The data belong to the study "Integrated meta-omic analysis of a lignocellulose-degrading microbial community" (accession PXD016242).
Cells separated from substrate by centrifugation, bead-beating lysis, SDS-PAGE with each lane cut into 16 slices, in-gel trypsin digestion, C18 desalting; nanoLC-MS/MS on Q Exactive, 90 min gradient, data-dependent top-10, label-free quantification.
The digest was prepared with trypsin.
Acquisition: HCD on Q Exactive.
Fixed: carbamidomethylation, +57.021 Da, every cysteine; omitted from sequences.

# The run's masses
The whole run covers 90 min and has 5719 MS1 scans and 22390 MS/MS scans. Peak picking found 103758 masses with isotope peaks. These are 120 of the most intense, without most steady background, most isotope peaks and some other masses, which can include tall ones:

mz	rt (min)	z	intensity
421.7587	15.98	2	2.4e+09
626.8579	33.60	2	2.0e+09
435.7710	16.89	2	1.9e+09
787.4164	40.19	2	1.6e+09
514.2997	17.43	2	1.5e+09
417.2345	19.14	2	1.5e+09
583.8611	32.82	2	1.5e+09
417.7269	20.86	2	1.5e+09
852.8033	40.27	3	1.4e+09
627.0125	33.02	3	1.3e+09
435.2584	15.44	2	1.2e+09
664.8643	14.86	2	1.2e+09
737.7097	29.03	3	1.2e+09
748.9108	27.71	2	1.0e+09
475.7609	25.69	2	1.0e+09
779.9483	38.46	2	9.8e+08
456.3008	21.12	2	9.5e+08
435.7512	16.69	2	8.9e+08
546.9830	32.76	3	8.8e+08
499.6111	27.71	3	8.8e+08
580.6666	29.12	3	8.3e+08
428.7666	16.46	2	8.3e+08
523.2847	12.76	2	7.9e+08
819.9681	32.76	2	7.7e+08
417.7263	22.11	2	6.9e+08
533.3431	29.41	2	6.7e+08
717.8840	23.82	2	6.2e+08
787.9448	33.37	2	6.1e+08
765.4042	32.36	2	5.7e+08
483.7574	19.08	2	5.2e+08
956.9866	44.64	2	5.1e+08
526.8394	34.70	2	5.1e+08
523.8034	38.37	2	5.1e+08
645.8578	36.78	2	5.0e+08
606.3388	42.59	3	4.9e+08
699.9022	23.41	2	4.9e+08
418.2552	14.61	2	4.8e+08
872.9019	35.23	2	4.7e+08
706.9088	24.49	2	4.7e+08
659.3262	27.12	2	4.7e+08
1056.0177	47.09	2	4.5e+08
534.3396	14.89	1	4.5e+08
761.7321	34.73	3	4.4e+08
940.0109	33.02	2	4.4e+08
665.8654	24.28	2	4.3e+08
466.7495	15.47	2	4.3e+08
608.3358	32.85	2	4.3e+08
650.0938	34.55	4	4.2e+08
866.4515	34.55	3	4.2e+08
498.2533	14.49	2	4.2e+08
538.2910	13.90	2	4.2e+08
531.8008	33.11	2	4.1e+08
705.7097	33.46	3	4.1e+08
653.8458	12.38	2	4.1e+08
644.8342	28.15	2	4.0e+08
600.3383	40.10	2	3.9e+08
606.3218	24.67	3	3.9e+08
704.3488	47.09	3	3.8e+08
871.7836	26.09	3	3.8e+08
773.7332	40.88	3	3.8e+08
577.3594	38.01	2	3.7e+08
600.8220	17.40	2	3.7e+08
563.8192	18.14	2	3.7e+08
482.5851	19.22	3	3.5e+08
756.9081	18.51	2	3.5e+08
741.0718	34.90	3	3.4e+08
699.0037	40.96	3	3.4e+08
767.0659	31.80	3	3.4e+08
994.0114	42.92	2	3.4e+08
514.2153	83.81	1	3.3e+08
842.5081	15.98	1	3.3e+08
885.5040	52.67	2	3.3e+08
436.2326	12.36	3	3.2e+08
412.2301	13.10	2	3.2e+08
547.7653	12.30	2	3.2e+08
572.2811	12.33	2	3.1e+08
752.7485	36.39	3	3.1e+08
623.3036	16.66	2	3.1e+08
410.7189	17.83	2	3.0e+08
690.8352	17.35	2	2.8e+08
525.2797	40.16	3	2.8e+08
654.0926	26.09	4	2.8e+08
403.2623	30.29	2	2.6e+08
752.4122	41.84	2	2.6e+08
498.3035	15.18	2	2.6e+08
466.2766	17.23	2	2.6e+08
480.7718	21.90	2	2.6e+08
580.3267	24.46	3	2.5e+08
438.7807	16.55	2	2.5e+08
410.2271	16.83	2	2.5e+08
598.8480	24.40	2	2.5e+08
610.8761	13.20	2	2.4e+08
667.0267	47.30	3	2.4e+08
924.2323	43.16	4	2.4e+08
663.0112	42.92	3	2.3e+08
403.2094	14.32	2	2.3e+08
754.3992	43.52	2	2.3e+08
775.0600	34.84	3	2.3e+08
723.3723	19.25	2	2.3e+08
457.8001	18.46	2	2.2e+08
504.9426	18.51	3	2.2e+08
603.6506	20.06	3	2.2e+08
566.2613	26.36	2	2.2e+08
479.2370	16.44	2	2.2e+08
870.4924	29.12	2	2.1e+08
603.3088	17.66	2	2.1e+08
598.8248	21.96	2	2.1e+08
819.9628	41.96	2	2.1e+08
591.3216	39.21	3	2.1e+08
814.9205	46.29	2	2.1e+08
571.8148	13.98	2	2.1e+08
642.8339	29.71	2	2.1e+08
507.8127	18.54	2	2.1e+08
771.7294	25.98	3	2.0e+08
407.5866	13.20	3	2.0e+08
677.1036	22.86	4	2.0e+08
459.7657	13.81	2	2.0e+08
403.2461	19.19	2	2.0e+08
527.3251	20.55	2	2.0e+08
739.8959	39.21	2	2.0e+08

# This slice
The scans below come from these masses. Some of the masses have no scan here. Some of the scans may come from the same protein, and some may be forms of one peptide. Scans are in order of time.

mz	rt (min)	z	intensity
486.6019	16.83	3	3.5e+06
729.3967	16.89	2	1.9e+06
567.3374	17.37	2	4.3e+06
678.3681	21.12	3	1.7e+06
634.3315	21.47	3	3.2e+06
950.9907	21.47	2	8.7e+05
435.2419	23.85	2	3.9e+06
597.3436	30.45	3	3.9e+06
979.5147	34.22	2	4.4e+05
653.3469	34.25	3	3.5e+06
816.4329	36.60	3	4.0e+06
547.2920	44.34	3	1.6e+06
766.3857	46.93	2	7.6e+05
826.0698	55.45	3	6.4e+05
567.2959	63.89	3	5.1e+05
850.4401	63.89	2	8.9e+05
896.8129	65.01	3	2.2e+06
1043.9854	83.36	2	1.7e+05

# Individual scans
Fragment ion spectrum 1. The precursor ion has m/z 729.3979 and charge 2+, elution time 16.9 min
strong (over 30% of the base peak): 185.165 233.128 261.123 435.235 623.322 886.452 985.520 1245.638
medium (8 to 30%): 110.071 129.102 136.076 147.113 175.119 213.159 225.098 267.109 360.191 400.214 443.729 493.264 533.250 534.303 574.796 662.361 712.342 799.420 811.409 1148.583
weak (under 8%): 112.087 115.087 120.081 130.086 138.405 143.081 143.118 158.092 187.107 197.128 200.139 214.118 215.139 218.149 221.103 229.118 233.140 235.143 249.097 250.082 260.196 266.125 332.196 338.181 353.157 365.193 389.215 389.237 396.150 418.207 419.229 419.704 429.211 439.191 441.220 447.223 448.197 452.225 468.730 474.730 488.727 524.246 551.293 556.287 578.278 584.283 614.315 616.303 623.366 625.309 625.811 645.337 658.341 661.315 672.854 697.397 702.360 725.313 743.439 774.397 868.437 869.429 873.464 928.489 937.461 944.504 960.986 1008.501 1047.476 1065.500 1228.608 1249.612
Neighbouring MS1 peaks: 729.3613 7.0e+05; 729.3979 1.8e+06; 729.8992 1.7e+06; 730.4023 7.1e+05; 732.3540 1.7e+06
Possible sequences:
1. LVPYVSHQVPYR | 99%
From: Histidinol-phosphate aminotransferase (hisC, A3DJF2, Acetivibrio thermocellus)
Fragment ions: immonium H 110.071, immonium R-NH3 112.087, immonium Y 136.076, y1-NH3 158.092, y1 175.119, a2 185.165, internal VS 187.107, internal VP 197.128, b2 213.159, internal SH 225.098, internal PY-CO 233.128, internal PY 261.123, internal HQ 266.125, y2 338.181, internal SHQ 353.157, internal VPY 360.191, internal HQV 365.193, y6 2+ 400.214, y3-NH3 418.207, y3 435.235, y7 2+ 443.729, internal PYVS 447.223, internal VSHQ 452.225, y8 2+ 493.264, y4 534.303, y9 2+ 574.796, internal PYVSH 584.283, y10-H2O 2+ 614.315, y10 2+ 623.322, y5-NH3 645.337, y5 662.361, y11 2+ 672.854, internal PYVSHQ 712.342, y6 799.420, y7-H2O 868.437, y7-NH3 869.429, y7 886.452, y8 985.520, y9 1148.583, y10-NH3 1228.608, y10 1245.638

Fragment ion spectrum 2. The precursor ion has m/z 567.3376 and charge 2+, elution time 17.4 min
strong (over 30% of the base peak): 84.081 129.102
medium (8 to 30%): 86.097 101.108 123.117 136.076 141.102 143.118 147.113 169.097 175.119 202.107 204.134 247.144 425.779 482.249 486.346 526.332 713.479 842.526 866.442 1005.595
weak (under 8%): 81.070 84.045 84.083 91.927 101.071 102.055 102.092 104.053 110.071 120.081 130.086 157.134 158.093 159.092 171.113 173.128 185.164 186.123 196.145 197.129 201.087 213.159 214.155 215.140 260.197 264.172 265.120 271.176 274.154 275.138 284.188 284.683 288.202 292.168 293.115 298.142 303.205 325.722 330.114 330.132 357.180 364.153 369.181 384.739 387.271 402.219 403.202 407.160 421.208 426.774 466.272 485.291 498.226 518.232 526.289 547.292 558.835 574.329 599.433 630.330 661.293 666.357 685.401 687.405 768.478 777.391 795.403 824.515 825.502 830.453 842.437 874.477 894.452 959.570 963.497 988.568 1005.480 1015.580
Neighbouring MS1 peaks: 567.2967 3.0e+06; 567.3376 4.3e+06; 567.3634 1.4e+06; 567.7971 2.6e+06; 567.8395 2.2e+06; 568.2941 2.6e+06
Possible sequences:
1. KYENLVVLR | 99%
From: Histidinol-phosphate aminotransferase (hisC, A3DJF2, Acetivibrio thermocellus)
Fragment ions: immonium E-H2O 84.045, immonium K-NH3 84.081, immonium L/I 86.097, a1 101.108, immonium E 102.055, immonium Y 136.076, y1-NH3 158.093, y1 175.119, a2 264.172, y2-NH3 271.176, b2-H2O 274.154, b2-NH3 275.138, y2 288.202, b2 292.168, internal ENL 357.180, y3 387.271, b3-H2O 403.202, internal YEN 407.160, b3 421.208, y4 486.346, b4-NH3 518.232, prec-NH3 2+ 558.835, y5 599.433, b5-H2O 630.330, y6 713.479, y7-H2O 824.515, y7-NH3 825.502, y7 842.526, b8 959.570, y8-NH3 988.568, y8 1005.595

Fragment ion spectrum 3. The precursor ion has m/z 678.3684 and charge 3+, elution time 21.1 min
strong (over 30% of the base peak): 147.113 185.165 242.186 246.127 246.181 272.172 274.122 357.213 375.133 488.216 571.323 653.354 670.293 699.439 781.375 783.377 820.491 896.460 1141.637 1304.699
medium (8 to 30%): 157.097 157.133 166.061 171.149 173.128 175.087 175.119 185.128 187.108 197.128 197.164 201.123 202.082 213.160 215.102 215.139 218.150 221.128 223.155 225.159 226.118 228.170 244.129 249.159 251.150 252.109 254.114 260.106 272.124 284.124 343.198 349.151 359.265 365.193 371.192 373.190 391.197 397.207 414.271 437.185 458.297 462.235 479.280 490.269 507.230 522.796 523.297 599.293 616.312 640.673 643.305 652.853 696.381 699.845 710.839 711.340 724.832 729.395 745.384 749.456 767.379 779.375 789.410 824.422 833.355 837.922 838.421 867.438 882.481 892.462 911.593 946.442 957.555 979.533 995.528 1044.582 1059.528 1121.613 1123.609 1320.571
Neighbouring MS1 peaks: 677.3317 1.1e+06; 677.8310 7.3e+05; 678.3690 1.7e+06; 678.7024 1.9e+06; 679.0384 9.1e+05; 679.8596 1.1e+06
Possible sequences:
1. IKDVCIYPSHANYILVK | 99%
From: Histidinol-phosphate aminotransferase (hisC, A3DJF2, Acetivibrio thermocellus)
Fragment ions: y1 147.113, b2-NH3 225.159, y2-H2O 228.170, b2 242.186, y2 246.181, internal KDV 343.198, internal ANY 349.151, b3 357.213, y3 359.265, internal VCI 373.190, internal DVC 375.133, internal NYI 391.197, internal CIY 437.185, internal ANYI 462.235, y8 2+ 479.280, internal DVCI 488.216, internal PSHAN 507.230, y9 2+ 522.796, y9 2+ 13C 523.297, y10 2+ 571.323, b5 616.312, y16 3+ 640.673, y11 2+ 652.853, y11 2+ 13C 653.354, internal PSHANY 670.293, b12 2+ 699.845, b6 729.395, y6 749.456, b13 2+ 781.375, y13 2+ 789.410, y7 820.491, b14 2+ 837.922, b14 2+ 13C 838.421, b7 892.462, y15 2+ 896.460, y8 957.555, y9 1044.582, y10 1141.637, y11 1304.699

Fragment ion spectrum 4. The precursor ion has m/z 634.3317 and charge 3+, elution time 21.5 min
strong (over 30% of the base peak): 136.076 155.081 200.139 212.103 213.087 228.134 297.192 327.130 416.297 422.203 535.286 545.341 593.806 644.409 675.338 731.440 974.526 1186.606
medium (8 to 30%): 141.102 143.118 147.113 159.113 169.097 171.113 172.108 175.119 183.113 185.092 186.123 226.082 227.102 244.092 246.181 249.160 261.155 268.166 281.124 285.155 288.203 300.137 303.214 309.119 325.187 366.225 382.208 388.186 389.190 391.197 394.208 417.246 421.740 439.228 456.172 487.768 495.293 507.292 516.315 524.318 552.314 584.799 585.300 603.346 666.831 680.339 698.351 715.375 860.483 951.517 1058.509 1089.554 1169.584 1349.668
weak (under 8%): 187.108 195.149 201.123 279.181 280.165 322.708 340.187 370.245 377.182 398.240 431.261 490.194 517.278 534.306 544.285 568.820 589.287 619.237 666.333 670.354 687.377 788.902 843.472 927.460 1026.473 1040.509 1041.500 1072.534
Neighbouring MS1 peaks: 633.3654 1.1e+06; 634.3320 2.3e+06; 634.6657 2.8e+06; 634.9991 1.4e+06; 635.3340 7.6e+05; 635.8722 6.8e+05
Possible sequences:
1. GPGLNIYPDNESVELRK | 99%
From: Histidinol-phosphate aminotransferase (hisC, A3DJF2, Acetivibrio thermocellus)
Fragment ions: immonium Y 136.076, internal GL-CO 143.118, y1 147.113, b2 155.081, internal SV-CO 159.113, internal SV-H2O 169.097, internal GL 171.113, internal PD-CO 185.092, internal SV 187.108, y3-NH3 2+ 200.139, b3 212.103, internal PD 213.087, internal NE-H2O 226.082, internal LN 228.134, internal NE 244.092, internal PGL 268.166, internal GLN 285.155, a4 297.192, y2 303.214, y5 2+ 322.708, b4 325.187, internal PDN 327.130, y6 2+ 366.225, internal PGLN 382.208, internal NIY 391.197, internal GLNI 398.240, y3 416.297, y7-H2O 2+ 421.740, b5-NH3 422.203, b5 439.228, internal PDNE 456.172, y8 2+ 487.768, internal YPDN 490.194, internal PGLNI 495.293, a6 524.318, b6-H2O 534.306, b6-NH3 535.286, y4 545.341, b6 552.314, y10-H2O 2+ 584.799, y10 2+ 593.806, y5 644.409, y11-H2O 2+ 666.333, y11-NH3 2+ 666.831, y11 2+ 675.338, b7-NH3 698.351, b7 715.375, y6 731.440, y13 2+ 788.902, y7 860.483, b9 927.460, y8 974.526, b10 1041.500, y9-NH3 1072.534, y9 1089.554, y10-NH3 1169.584, y10 1186.606, y11 1349.668

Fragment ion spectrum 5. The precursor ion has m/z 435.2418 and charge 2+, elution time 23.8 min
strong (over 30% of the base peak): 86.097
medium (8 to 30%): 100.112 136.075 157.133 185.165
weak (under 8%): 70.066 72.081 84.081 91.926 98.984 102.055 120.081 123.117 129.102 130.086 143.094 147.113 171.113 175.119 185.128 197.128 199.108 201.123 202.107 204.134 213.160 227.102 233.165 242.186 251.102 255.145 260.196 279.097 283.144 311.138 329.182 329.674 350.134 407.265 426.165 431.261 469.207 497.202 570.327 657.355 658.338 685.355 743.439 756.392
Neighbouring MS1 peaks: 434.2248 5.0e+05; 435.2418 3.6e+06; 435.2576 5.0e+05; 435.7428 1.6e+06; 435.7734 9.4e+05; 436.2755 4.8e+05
Possible sequences:
1. LADYFLK | 99%
From: Histidinol-phosphate aminotransferase (hisC, A3DJF2, Acetivibrio thermocellus)
Fragment ions: immonium K-NH3 84.081, immonium L/I 86.097, immonium F 120.081, y1-H2O 129.102, y1-NH3 130.086, immonium Y 136.075, y1 147.113, a2 157.133, b2 185.128, y2-H2O 242.186, internal DY-CO 251.102, y2 260.196, internal DY 279.097, internal YF-CO 283.144, internal YF 311.138, internal ADY 350.134, y3 407.265, internal DYF 426.165, internal ADYF 497.202, y4 570.327, y5 685.355, y6 756.392

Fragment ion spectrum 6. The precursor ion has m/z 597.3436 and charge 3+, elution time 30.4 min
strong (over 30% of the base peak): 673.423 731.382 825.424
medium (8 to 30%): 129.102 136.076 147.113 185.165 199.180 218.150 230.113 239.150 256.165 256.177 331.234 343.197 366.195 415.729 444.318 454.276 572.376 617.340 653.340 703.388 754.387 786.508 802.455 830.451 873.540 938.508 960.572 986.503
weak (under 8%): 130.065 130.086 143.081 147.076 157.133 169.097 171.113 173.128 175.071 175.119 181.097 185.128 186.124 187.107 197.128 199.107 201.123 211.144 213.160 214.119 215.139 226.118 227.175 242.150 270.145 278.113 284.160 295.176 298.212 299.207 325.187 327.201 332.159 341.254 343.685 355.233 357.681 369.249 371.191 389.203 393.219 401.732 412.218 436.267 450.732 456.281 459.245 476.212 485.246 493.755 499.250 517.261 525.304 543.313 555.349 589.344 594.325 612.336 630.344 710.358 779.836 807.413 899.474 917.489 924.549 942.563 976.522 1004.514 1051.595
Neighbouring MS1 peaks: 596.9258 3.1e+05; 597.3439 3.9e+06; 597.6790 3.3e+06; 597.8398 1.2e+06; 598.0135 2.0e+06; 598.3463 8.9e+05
Possible sequences:
1. VRPTYNVSSLTQLIAK | 99%
From: Histidinol-phosphate aminotransferase (hisC, A3DJF2, Acetivibrio thermocellus)
Fragment ions: y1-H2O 129.102, y1-NH3 130.086, immonium Y 136.076, internal SS-CO 147.076, y1 147.113, internal IA-CO 157.133, internal VS-H2O 169.097, internal PT-CO 171.113, internal SS 175.071, internal PT-H2O 181.097, internal IA 185.128, internal NV-CO 186.124, internal VS 187.107, internal LT-H2O 197.128, internal PT 199.107, internal LI-CO 199.180, y2-NH3 201.123, internal NV 214.119, internal LT 215.139, y2 218.150, internal LI 227.175, internal TQ 230.113, b2-NH3 239.150, internal QL 242.150, b2 256.177, internal YN 278.113, internal LIA 298.212, internal LTQ-H2O 325.187, y3 331.234, internal LTQ 343.197, internal QLI 355.233, b6-NH3 2+ 357.681, b6 2+ 366.195, internal SSLT 389.203, b7 2+ 415.729, b4-H2O 436.267, y4 444.318, b8-NH3 2+ 450.732, b4 454.276, internal LTQL 456.281, b8 2+ 459.245, internal PTYN 476.212, b9-H2O 2+ 493.755, y5-NH3 555.349, y5 572.376, a5 589.344, b5 617.340, y6 673.423, a6 703.388, b6 731.382, y7 786.508, a7 802.455, b7 830.451, y8 873.540, b8-H2O 899.474, b8 917.489, y9-H2O 942.563, y9 960.572, a9 976.522, b9-H2O 986.503, b9 1004.514

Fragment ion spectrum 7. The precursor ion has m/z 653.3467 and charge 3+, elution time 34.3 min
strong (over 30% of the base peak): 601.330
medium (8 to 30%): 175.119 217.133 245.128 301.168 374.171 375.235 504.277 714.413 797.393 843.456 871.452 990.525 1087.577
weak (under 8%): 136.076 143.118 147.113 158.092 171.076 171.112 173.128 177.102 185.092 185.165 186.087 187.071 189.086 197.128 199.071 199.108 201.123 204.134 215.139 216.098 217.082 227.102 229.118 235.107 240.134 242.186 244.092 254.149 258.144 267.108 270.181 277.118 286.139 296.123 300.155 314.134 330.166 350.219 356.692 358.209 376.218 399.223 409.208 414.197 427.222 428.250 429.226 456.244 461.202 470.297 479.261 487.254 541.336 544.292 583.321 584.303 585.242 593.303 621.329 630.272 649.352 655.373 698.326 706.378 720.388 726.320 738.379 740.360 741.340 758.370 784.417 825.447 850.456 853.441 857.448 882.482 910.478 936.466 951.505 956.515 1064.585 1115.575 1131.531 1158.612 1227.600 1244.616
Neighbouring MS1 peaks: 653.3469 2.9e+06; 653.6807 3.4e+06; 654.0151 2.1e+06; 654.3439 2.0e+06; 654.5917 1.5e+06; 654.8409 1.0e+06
Possible sequences:
1. IKLDANESPFELPESIR | 99%
From: Histidinol-phosphate aminotransferase (hisC, A3DJF2, Acetivibrio thermocellus)
Fragment ions: y1-NH3 158.092, internal SI-CO 173.128, y1 175.119, internal SP 185.092, internal AN 186.087, internal DA 187.071, internal ES-CO 189.086, internal ES-H2O 199.071, internal PE-CO 199.108, internal SI 201.123, internal NE-CO 216.098, internal ES 217.082, internal PF-CO 217.133, internal PE 227.102, internal LD 229.118, b2 242.186, internal NE 244.092, internal PF 245.128, internal FE 277.118, internal ESP-H2O 296.123, internal LDA 300.155, y5 2+ 301.168, internal ESP 314.134, internal ESI 330.166, y3-NH3 358.209, internal PFE 374.171, y3 375.235, internal LDAN 414.197, b8-H2O 2+ 427.222, internal KLDA 428.250, internal ESPF 461.202, b4 470.297, y4-NH3 487.254, y4 504.277, b5 541.336, y9 2+ 544.292, y5-H2O 583.321, y5-NH3 584.303, y5 601.330, b6 655.373, y6 714.413, b7 784.417, y7-H2O 825.447, y7 843.456, b8-H2O 853.441, b8 871.452, y8 990.525, y9 1087.577, b10 1115.575, b11 1244.616
Further peaks fit a co-eluting peptide: VIHENFGIVEGLM[Oxidation]TTVHATTATQK [z=4] - y1 147.113, b3 350.219, y3 376.218, b4 479.261, b5 593.303, y6 649.352, y7 720.388, b7 797.393, y8 857.448, b8 910.478, y9 956.515, y11 1158.612

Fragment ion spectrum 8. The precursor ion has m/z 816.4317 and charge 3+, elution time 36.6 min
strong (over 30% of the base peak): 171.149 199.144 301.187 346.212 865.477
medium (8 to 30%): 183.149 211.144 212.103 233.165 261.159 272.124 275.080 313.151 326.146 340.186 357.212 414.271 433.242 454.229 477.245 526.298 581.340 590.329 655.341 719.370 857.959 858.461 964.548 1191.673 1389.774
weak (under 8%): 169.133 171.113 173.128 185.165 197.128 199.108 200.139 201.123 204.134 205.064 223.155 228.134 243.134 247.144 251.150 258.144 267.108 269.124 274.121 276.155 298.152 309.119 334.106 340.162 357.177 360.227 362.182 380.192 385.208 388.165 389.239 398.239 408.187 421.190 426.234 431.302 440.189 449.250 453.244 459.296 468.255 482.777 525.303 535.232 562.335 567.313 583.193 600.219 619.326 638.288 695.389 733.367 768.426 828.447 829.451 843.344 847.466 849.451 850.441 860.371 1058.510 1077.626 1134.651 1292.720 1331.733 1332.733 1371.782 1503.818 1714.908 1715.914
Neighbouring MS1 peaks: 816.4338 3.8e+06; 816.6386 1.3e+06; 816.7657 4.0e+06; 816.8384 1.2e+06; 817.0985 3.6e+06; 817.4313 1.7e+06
Possible sequences:
1. VVFLCNPNNPTGGLVPLEHIEK | 99%
From: Histidinol-phosphate aminotransferase (hisC, A3DJF2, Acetivibrio thermocellus)
Fragment ions: internal VP-CO 169.133, internal GL 171.113, a2 171.149, internal PL-CO 183.149, internal VP 197.128, internal PT 199.108, b2 199.144, internal PL 211.144, internal NP 212.103, internal HI-CO 223.155, internal GGL 228.134, internal FL-CO 233.165, internal LE 243.134, internal VF 247.144, internal HI 251.150, y2-H2O 258.144, internal FL 261.159, internal EH 267.108, internal LC 274.121, internal CN 275.080, y2 276.155, internal NPT 313.151, internal NPN 326.146, internal PLE 340.186, b3 346.212, internal VFL 360.227, internal LEH-H2O 362.182, internal LEH 380.192, internal LCN 388.165, y3 389.239, internal FLC 421.190, internal PTGGL 426.234, a4 431.302, y7 2+ 433.242, internal NPNN 440.189, b4 459.296, internal PLEH 477.245, y8 2+ 482.777, internal PTGGLV 525.303, y4 526.298, internal FLCN 535.232, internal PLEHI 590.329, b5 619.326, y5 655.341, y13 2+ 695.389, internal PLEHIE 719.370, b6 733.367, y6 768.426, y7-H2O 847.466, y16-NH3 2+ 849.451, y16 2+ 857.959, y16 2+ 13C 858.461, y7 865.477, y8 964.548, b9 1058.510, y9 1077.626, y10 1134.651, y11 1191.673, y12 1292.720, y13 1389.774, y14 1503.818, y16 1714.908, y16 13C 1715.914

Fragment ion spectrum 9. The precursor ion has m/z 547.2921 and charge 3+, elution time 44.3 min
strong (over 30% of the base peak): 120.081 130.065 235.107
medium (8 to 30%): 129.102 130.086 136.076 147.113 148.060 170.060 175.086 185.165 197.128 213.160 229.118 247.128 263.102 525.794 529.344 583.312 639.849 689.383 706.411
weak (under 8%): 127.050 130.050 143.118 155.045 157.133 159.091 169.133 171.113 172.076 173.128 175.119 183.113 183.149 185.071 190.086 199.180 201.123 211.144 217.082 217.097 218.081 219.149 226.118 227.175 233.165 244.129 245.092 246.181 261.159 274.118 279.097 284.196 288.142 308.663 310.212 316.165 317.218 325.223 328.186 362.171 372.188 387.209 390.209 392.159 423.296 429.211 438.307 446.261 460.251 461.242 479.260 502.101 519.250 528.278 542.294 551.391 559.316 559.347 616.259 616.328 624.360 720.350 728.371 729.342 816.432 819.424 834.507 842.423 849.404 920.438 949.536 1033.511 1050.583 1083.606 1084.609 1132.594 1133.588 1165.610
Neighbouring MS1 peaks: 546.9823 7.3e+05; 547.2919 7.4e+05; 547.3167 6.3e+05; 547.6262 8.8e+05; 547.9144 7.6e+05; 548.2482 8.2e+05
Possible sequences:
1. DFVLDTDKFIEAVK | 99%
From: Histidinol-phosphate aminotransferase (hisC, A3DJF2, Acetivibrio thermocellus)
Fragment ions: immonium F 120.081, y1-H2O 129.102, y1-NH3 130.086, internal AV-CO 143.118, y1 147.113, internal AV 171.113, internal VL-CO 185.165, internal LD-CO 201.123, internal VL 213.160, internal DT 217.082, internal LD 229.118, internal FI-CO 233.165, a2 235.107, internal DK 244.129, b2-H2O 245.092, y2 246.181, internal FI 261.159, b2 263.102, y3 317.218, internal VLD 328.186, b3 362.171, y4 446.261, internal FIEA 461.242, y9 2+ 525.794, y5 559.347, y10 2+ 583.312, y11 2+ 639.849, y12 2+ 689.383, y6 706.411, y7 834.507, y8 949.536, y9 1050.583, y10 1165.610

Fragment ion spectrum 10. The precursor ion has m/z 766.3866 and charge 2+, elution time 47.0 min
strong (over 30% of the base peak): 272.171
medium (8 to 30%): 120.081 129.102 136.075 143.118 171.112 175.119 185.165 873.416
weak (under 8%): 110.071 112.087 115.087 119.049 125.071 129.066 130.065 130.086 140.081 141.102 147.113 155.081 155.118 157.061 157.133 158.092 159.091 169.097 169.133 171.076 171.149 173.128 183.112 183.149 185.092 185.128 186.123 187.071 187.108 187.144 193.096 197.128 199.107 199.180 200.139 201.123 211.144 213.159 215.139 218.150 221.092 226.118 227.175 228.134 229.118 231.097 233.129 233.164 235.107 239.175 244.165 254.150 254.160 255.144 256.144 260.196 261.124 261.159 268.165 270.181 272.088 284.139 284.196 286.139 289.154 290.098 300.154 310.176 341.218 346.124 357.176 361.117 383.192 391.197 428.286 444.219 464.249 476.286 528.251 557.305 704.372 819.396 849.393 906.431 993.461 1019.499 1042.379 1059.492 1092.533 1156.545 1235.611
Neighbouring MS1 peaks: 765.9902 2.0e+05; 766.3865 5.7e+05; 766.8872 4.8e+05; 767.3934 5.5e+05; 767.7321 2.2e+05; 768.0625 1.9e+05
Possible sequences:
1. VLYPWPTFSMYK | 90%
From: Histidinol-phosphate aminotransferase (hisC, A3DJF2, Acetivibrio thermocellus)
Fragment ions: immonium F 120.081, y1-H2O 129.102, y1-NH3 130.086, immonium Y 136.075, y1 147.113, immonium W 159.091, a2 185.165, b2 213.159, y2 310.176, y4 528.251, y7 873.416, y8 1059.492, y9 1156.545

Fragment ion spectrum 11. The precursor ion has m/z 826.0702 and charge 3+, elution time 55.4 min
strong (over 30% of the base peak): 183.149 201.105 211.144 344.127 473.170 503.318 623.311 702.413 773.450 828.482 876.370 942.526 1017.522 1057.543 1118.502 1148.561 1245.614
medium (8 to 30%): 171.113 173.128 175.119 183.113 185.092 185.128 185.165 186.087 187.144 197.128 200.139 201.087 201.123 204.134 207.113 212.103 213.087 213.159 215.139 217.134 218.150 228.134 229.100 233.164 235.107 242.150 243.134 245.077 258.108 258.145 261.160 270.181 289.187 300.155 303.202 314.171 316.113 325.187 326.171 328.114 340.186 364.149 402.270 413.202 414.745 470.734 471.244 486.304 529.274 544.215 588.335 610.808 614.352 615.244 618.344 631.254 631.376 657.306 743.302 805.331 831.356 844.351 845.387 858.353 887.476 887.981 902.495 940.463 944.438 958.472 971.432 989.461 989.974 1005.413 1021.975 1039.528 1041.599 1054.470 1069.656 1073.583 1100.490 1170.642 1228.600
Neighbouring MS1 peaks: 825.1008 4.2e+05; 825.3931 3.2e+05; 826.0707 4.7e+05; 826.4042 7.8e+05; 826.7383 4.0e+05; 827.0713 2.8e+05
Possible sequences:
1. LFGQEDDALEIPMDEAAQTLAAK | 99%
From: Ig domain protein (Cthe_2348, A3DHX1, Acetivibrio thermocellus)
Fragment ions: y2-H2O 200.139, y2-NH3 201.123, y2 218.150, a2 233.164, b2 261.160, y3 289.187, internal DAL 300.155, internal ALE 314.171, internal DEA 316.113, internal EIP 340.186, internal PMD 344.127, y4 402.270, internal PMDE 473.170, y5 503.318, y6-NH3 614.352, internal PMDEAA 615.244, y12 2+ 623.311, y6 631.376, y7 702.413, y8 773.450, b7 805.331, b8 876.370, y9 902.495, b9 989.461, y10 1017.522, b10-H2O 1100.490, b10 1118.502, y11 1148.561, y12 1245.614

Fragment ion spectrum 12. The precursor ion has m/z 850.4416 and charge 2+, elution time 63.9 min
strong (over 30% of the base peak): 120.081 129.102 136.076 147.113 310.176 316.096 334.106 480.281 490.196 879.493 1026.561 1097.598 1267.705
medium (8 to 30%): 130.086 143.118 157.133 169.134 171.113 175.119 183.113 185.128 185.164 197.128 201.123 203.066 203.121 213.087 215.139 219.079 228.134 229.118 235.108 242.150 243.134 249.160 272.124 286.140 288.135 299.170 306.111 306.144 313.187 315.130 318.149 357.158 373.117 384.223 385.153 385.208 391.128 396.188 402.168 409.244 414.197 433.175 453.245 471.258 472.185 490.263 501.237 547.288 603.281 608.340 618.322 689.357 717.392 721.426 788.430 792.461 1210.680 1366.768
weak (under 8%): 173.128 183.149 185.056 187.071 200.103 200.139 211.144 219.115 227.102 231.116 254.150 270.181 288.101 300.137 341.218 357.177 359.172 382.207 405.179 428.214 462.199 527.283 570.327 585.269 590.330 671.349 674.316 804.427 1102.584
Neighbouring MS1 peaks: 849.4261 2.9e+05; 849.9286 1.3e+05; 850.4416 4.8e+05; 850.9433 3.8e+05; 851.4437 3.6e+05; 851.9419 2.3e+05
Possible sequences:
1. DSMVGIAFSALQAVYK | 99%
From: Ig domain protein (Cthe_2348, A3DHX1, Acetivibrio thermocellus)
Fragment ions: immonium F 120.081, y1-H2O 129.102, y1-NH3 130.086, immonium Y 136.076, internal GI-CO 143.118, y1 147.113, internal IA-CO 157.133, internal GI 171.113, b2-H2O 185.056, internal IA 185.128, internal QA 200.103, b2 203.066, internal MV-CO 203.121, internal SM 219.079, internal AF 219.115, internal MV 231.116, internal FS 235.108, internal LQ 242.150, internal VGI 270.181, internal MVG 288.135, internal QAV 299.170, internal SMV-H2O 300.137, a3 306.111, internal AFS 306.144, y2 310.176, internal ALQ 313.187, b3-H2O 316.096, internal SMV 318.149, b3 334.106, internal VGIA 341.218, internal ALQA 384.223, a4 405.179, y3 409.244, b4 433.175, a5 462.199, b5-H2O 472.185, y4 480.281, b5 490.196, b6-H2O 585.269, b6 603.281, y5 608.340, b7 674.316, y6 721.426, y7 792.461, y8 879.493, y9 1026.561, y10 1097.598, y11 1210.680, y12 1267.705, y13 1366.768

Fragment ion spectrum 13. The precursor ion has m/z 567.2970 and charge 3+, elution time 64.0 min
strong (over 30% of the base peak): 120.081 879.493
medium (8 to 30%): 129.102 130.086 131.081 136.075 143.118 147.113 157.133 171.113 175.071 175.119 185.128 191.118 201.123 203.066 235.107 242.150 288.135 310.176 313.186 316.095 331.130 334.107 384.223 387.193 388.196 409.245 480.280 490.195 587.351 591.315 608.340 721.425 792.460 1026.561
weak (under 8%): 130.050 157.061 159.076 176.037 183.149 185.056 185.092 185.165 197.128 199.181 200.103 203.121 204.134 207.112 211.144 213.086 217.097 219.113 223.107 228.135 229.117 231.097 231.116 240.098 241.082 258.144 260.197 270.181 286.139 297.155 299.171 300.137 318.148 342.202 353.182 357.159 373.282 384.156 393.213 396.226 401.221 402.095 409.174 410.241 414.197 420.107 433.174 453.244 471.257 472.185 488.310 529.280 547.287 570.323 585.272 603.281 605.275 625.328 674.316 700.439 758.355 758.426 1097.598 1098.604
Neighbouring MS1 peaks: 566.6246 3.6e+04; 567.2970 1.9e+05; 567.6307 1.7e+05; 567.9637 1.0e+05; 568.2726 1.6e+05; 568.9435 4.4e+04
The same neutral mass as scan 12, in a different charge state and at about the same time. Shared peaks include scan 12's y3, y4, y5, y6, y7, y8, y9 and y10.
Possible sequences:
1. DSMVGIAFSALQAVYK | 99%
From: Ig domain protein (Cthe_2348, A3DHX1, Acetivibrio thermocellus)
Fragment ions: immonium F 120.081, y1-H2O 129.102, y1-NH3 130.086, internal SA-CO 131.081, immonium Y 136.075, internal GI-CO 143.118, y1 147.113, internal IA-CO 157.133, internal SA 159.076, internal GI 171.113, a2 175.071, b2-H2O 185.056, internal IA 185.128, internal AF-CO 191.118, internal QA 200.103, b2 203.066, internal MV-CO 203.121, internal FS-CO 207.112, internal FS-H2O 217.097, internal AF 219.113, internal MV 231.116, internal FS 235.107, internal LQ 242.150, internal VGI 270.181, internal MVG 288.135, internal QAV 299.171, internal SMV-H2O 300.137, y2 310.176, internal ALQ 313.186, b3-H2O 316.095, internal SMV 318.148, b3 334.107, internal ALQA 384.223, internal MVGI 401.221, y3 409.245, b4 433.174, b5-H2O 472.185, y4 480.280, b5 490.195, b6-H2O 585.272, y5-NH3 591.315, b6 603.281, y5 608.340, b7 674.316, y6 721.425, y7 792.460, y8 879.493, y9 1026.561, y10 1097.598

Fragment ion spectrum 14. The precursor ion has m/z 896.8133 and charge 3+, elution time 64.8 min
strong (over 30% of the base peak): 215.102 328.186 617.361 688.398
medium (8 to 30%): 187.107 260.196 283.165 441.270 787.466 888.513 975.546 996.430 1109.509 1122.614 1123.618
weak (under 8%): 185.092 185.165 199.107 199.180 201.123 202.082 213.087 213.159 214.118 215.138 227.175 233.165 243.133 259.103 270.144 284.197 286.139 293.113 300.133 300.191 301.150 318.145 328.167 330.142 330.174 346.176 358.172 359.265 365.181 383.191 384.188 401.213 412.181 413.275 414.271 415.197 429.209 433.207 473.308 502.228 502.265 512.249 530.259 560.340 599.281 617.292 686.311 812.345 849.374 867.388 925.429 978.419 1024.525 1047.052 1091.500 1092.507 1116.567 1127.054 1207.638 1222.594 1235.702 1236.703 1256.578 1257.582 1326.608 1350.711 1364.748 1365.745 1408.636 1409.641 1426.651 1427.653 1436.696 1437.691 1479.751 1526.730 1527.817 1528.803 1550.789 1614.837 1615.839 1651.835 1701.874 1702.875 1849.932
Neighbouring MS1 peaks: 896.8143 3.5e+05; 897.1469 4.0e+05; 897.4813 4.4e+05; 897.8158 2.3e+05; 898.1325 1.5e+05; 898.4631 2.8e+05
Possible sequences: no reliable match

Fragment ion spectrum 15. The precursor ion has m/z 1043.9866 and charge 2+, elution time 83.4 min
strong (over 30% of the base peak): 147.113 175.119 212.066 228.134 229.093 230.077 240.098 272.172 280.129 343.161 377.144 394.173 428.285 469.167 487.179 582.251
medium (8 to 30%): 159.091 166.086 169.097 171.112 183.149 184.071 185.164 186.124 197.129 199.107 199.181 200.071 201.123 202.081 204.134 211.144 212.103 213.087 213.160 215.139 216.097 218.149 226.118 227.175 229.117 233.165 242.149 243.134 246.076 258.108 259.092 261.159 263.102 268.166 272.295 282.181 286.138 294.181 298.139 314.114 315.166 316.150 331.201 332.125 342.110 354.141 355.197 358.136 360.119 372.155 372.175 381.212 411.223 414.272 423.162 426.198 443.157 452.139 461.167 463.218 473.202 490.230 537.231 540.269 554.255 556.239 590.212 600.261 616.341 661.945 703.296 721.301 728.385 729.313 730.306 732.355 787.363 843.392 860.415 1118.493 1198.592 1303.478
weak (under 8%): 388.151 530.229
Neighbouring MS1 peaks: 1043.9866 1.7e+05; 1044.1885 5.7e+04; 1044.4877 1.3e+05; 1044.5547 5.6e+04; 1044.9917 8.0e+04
Possible sequences:
1. EQNDIFLEEFSDIINNF | 99%
From: Histidinol-phosphate aminotransferase (hisC, A3DJF2, Acetivibrio thermocellus)
Fragment ions: y1 166.086, b2-H2O 240.098, b2 258.108, y2-NH3 263.102, y2 280.129, internal SDI-H2O 298.139, internal SDI 316.150, internal NDI 343.161, b3-H2O 354.141, internal QND 358.136, b3 372.155, internal LEE 372.175, y3-NH3 377.144, y3 394.173, internal FSDI 463.218, b4-H2O 469.167, b4 487.179, y4-NH3 490.230, b5-H2O 582.251, b5 600.261, b6-H2O 729.313, b6-NH3 730.306, b7-NH3 843.392, b7 860.415, b9 1118.493

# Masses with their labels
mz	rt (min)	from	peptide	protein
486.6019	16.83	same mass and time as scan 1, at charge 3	LVPYVSHQVPYR	hisC
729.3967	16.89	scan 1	LVPYVSHQVPYR	hisC
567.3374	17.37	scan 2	KYENLVVLR	hisC
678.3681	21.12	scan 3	IKDVCIYPSHANYILVK	hisC
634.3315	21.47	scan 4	GPGLNIYPDNESVELRK	hisC
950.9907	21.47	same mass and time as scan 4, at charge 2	GPGLNIYPDNESVELRK	hisC
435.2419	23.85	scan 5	LADYFLK	hisC
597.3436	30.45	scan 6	VRPTYNVSSLTQLIAK	hisC
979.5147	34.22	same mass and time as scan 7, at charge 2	IKLDANESPFELPESIR	hisC
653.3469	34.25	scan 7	IKLDANESPFELPESIR	hisC
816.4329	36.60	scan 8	VVFLCNPNNPTGGLVPLEHIEK	hisC
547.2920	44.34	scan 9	DFVLDTDKFIEAVK	hisC
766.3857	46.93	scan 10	VLYPWPTFSMYK	hisC
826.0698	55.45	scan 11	LFGQEDDALEIPMDEAAQTLAAK	Ig domain protein (A3DHX1)
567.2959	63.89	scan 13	DSMVGIAFSALQAVYK	Ig domain protein (A3DHX1)
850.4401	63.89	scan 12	DSMVGIAFSALQAVYK	Ig domain protein (A3DHX1)
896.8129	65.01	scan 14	unlabelled	-
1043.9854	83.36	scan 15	EQNDIFLEEFSDIINNF	hisC

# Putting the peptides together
- Scans 1, 2, 3, 4, 5, 6, 7, 8, 9, 10 and 15: 11 peptides of Histidinol-phosphate aminotransferase (hisC, A3DJF2, Acetivibrio thermocellus). These scans cover residues 13-41, 44-67, 104-115, 135-148, 154-175, 205-213, 242-257, 287-303 and 342-358 of its 358 residues.
- Scans 11, 12 and 13: 2 peptides of Ig domain protein (Cthe_2348, A3DHX1, Acetivibrio thermocellus). These scans cover residues 72-94 and 183-198 of its 1036 residues.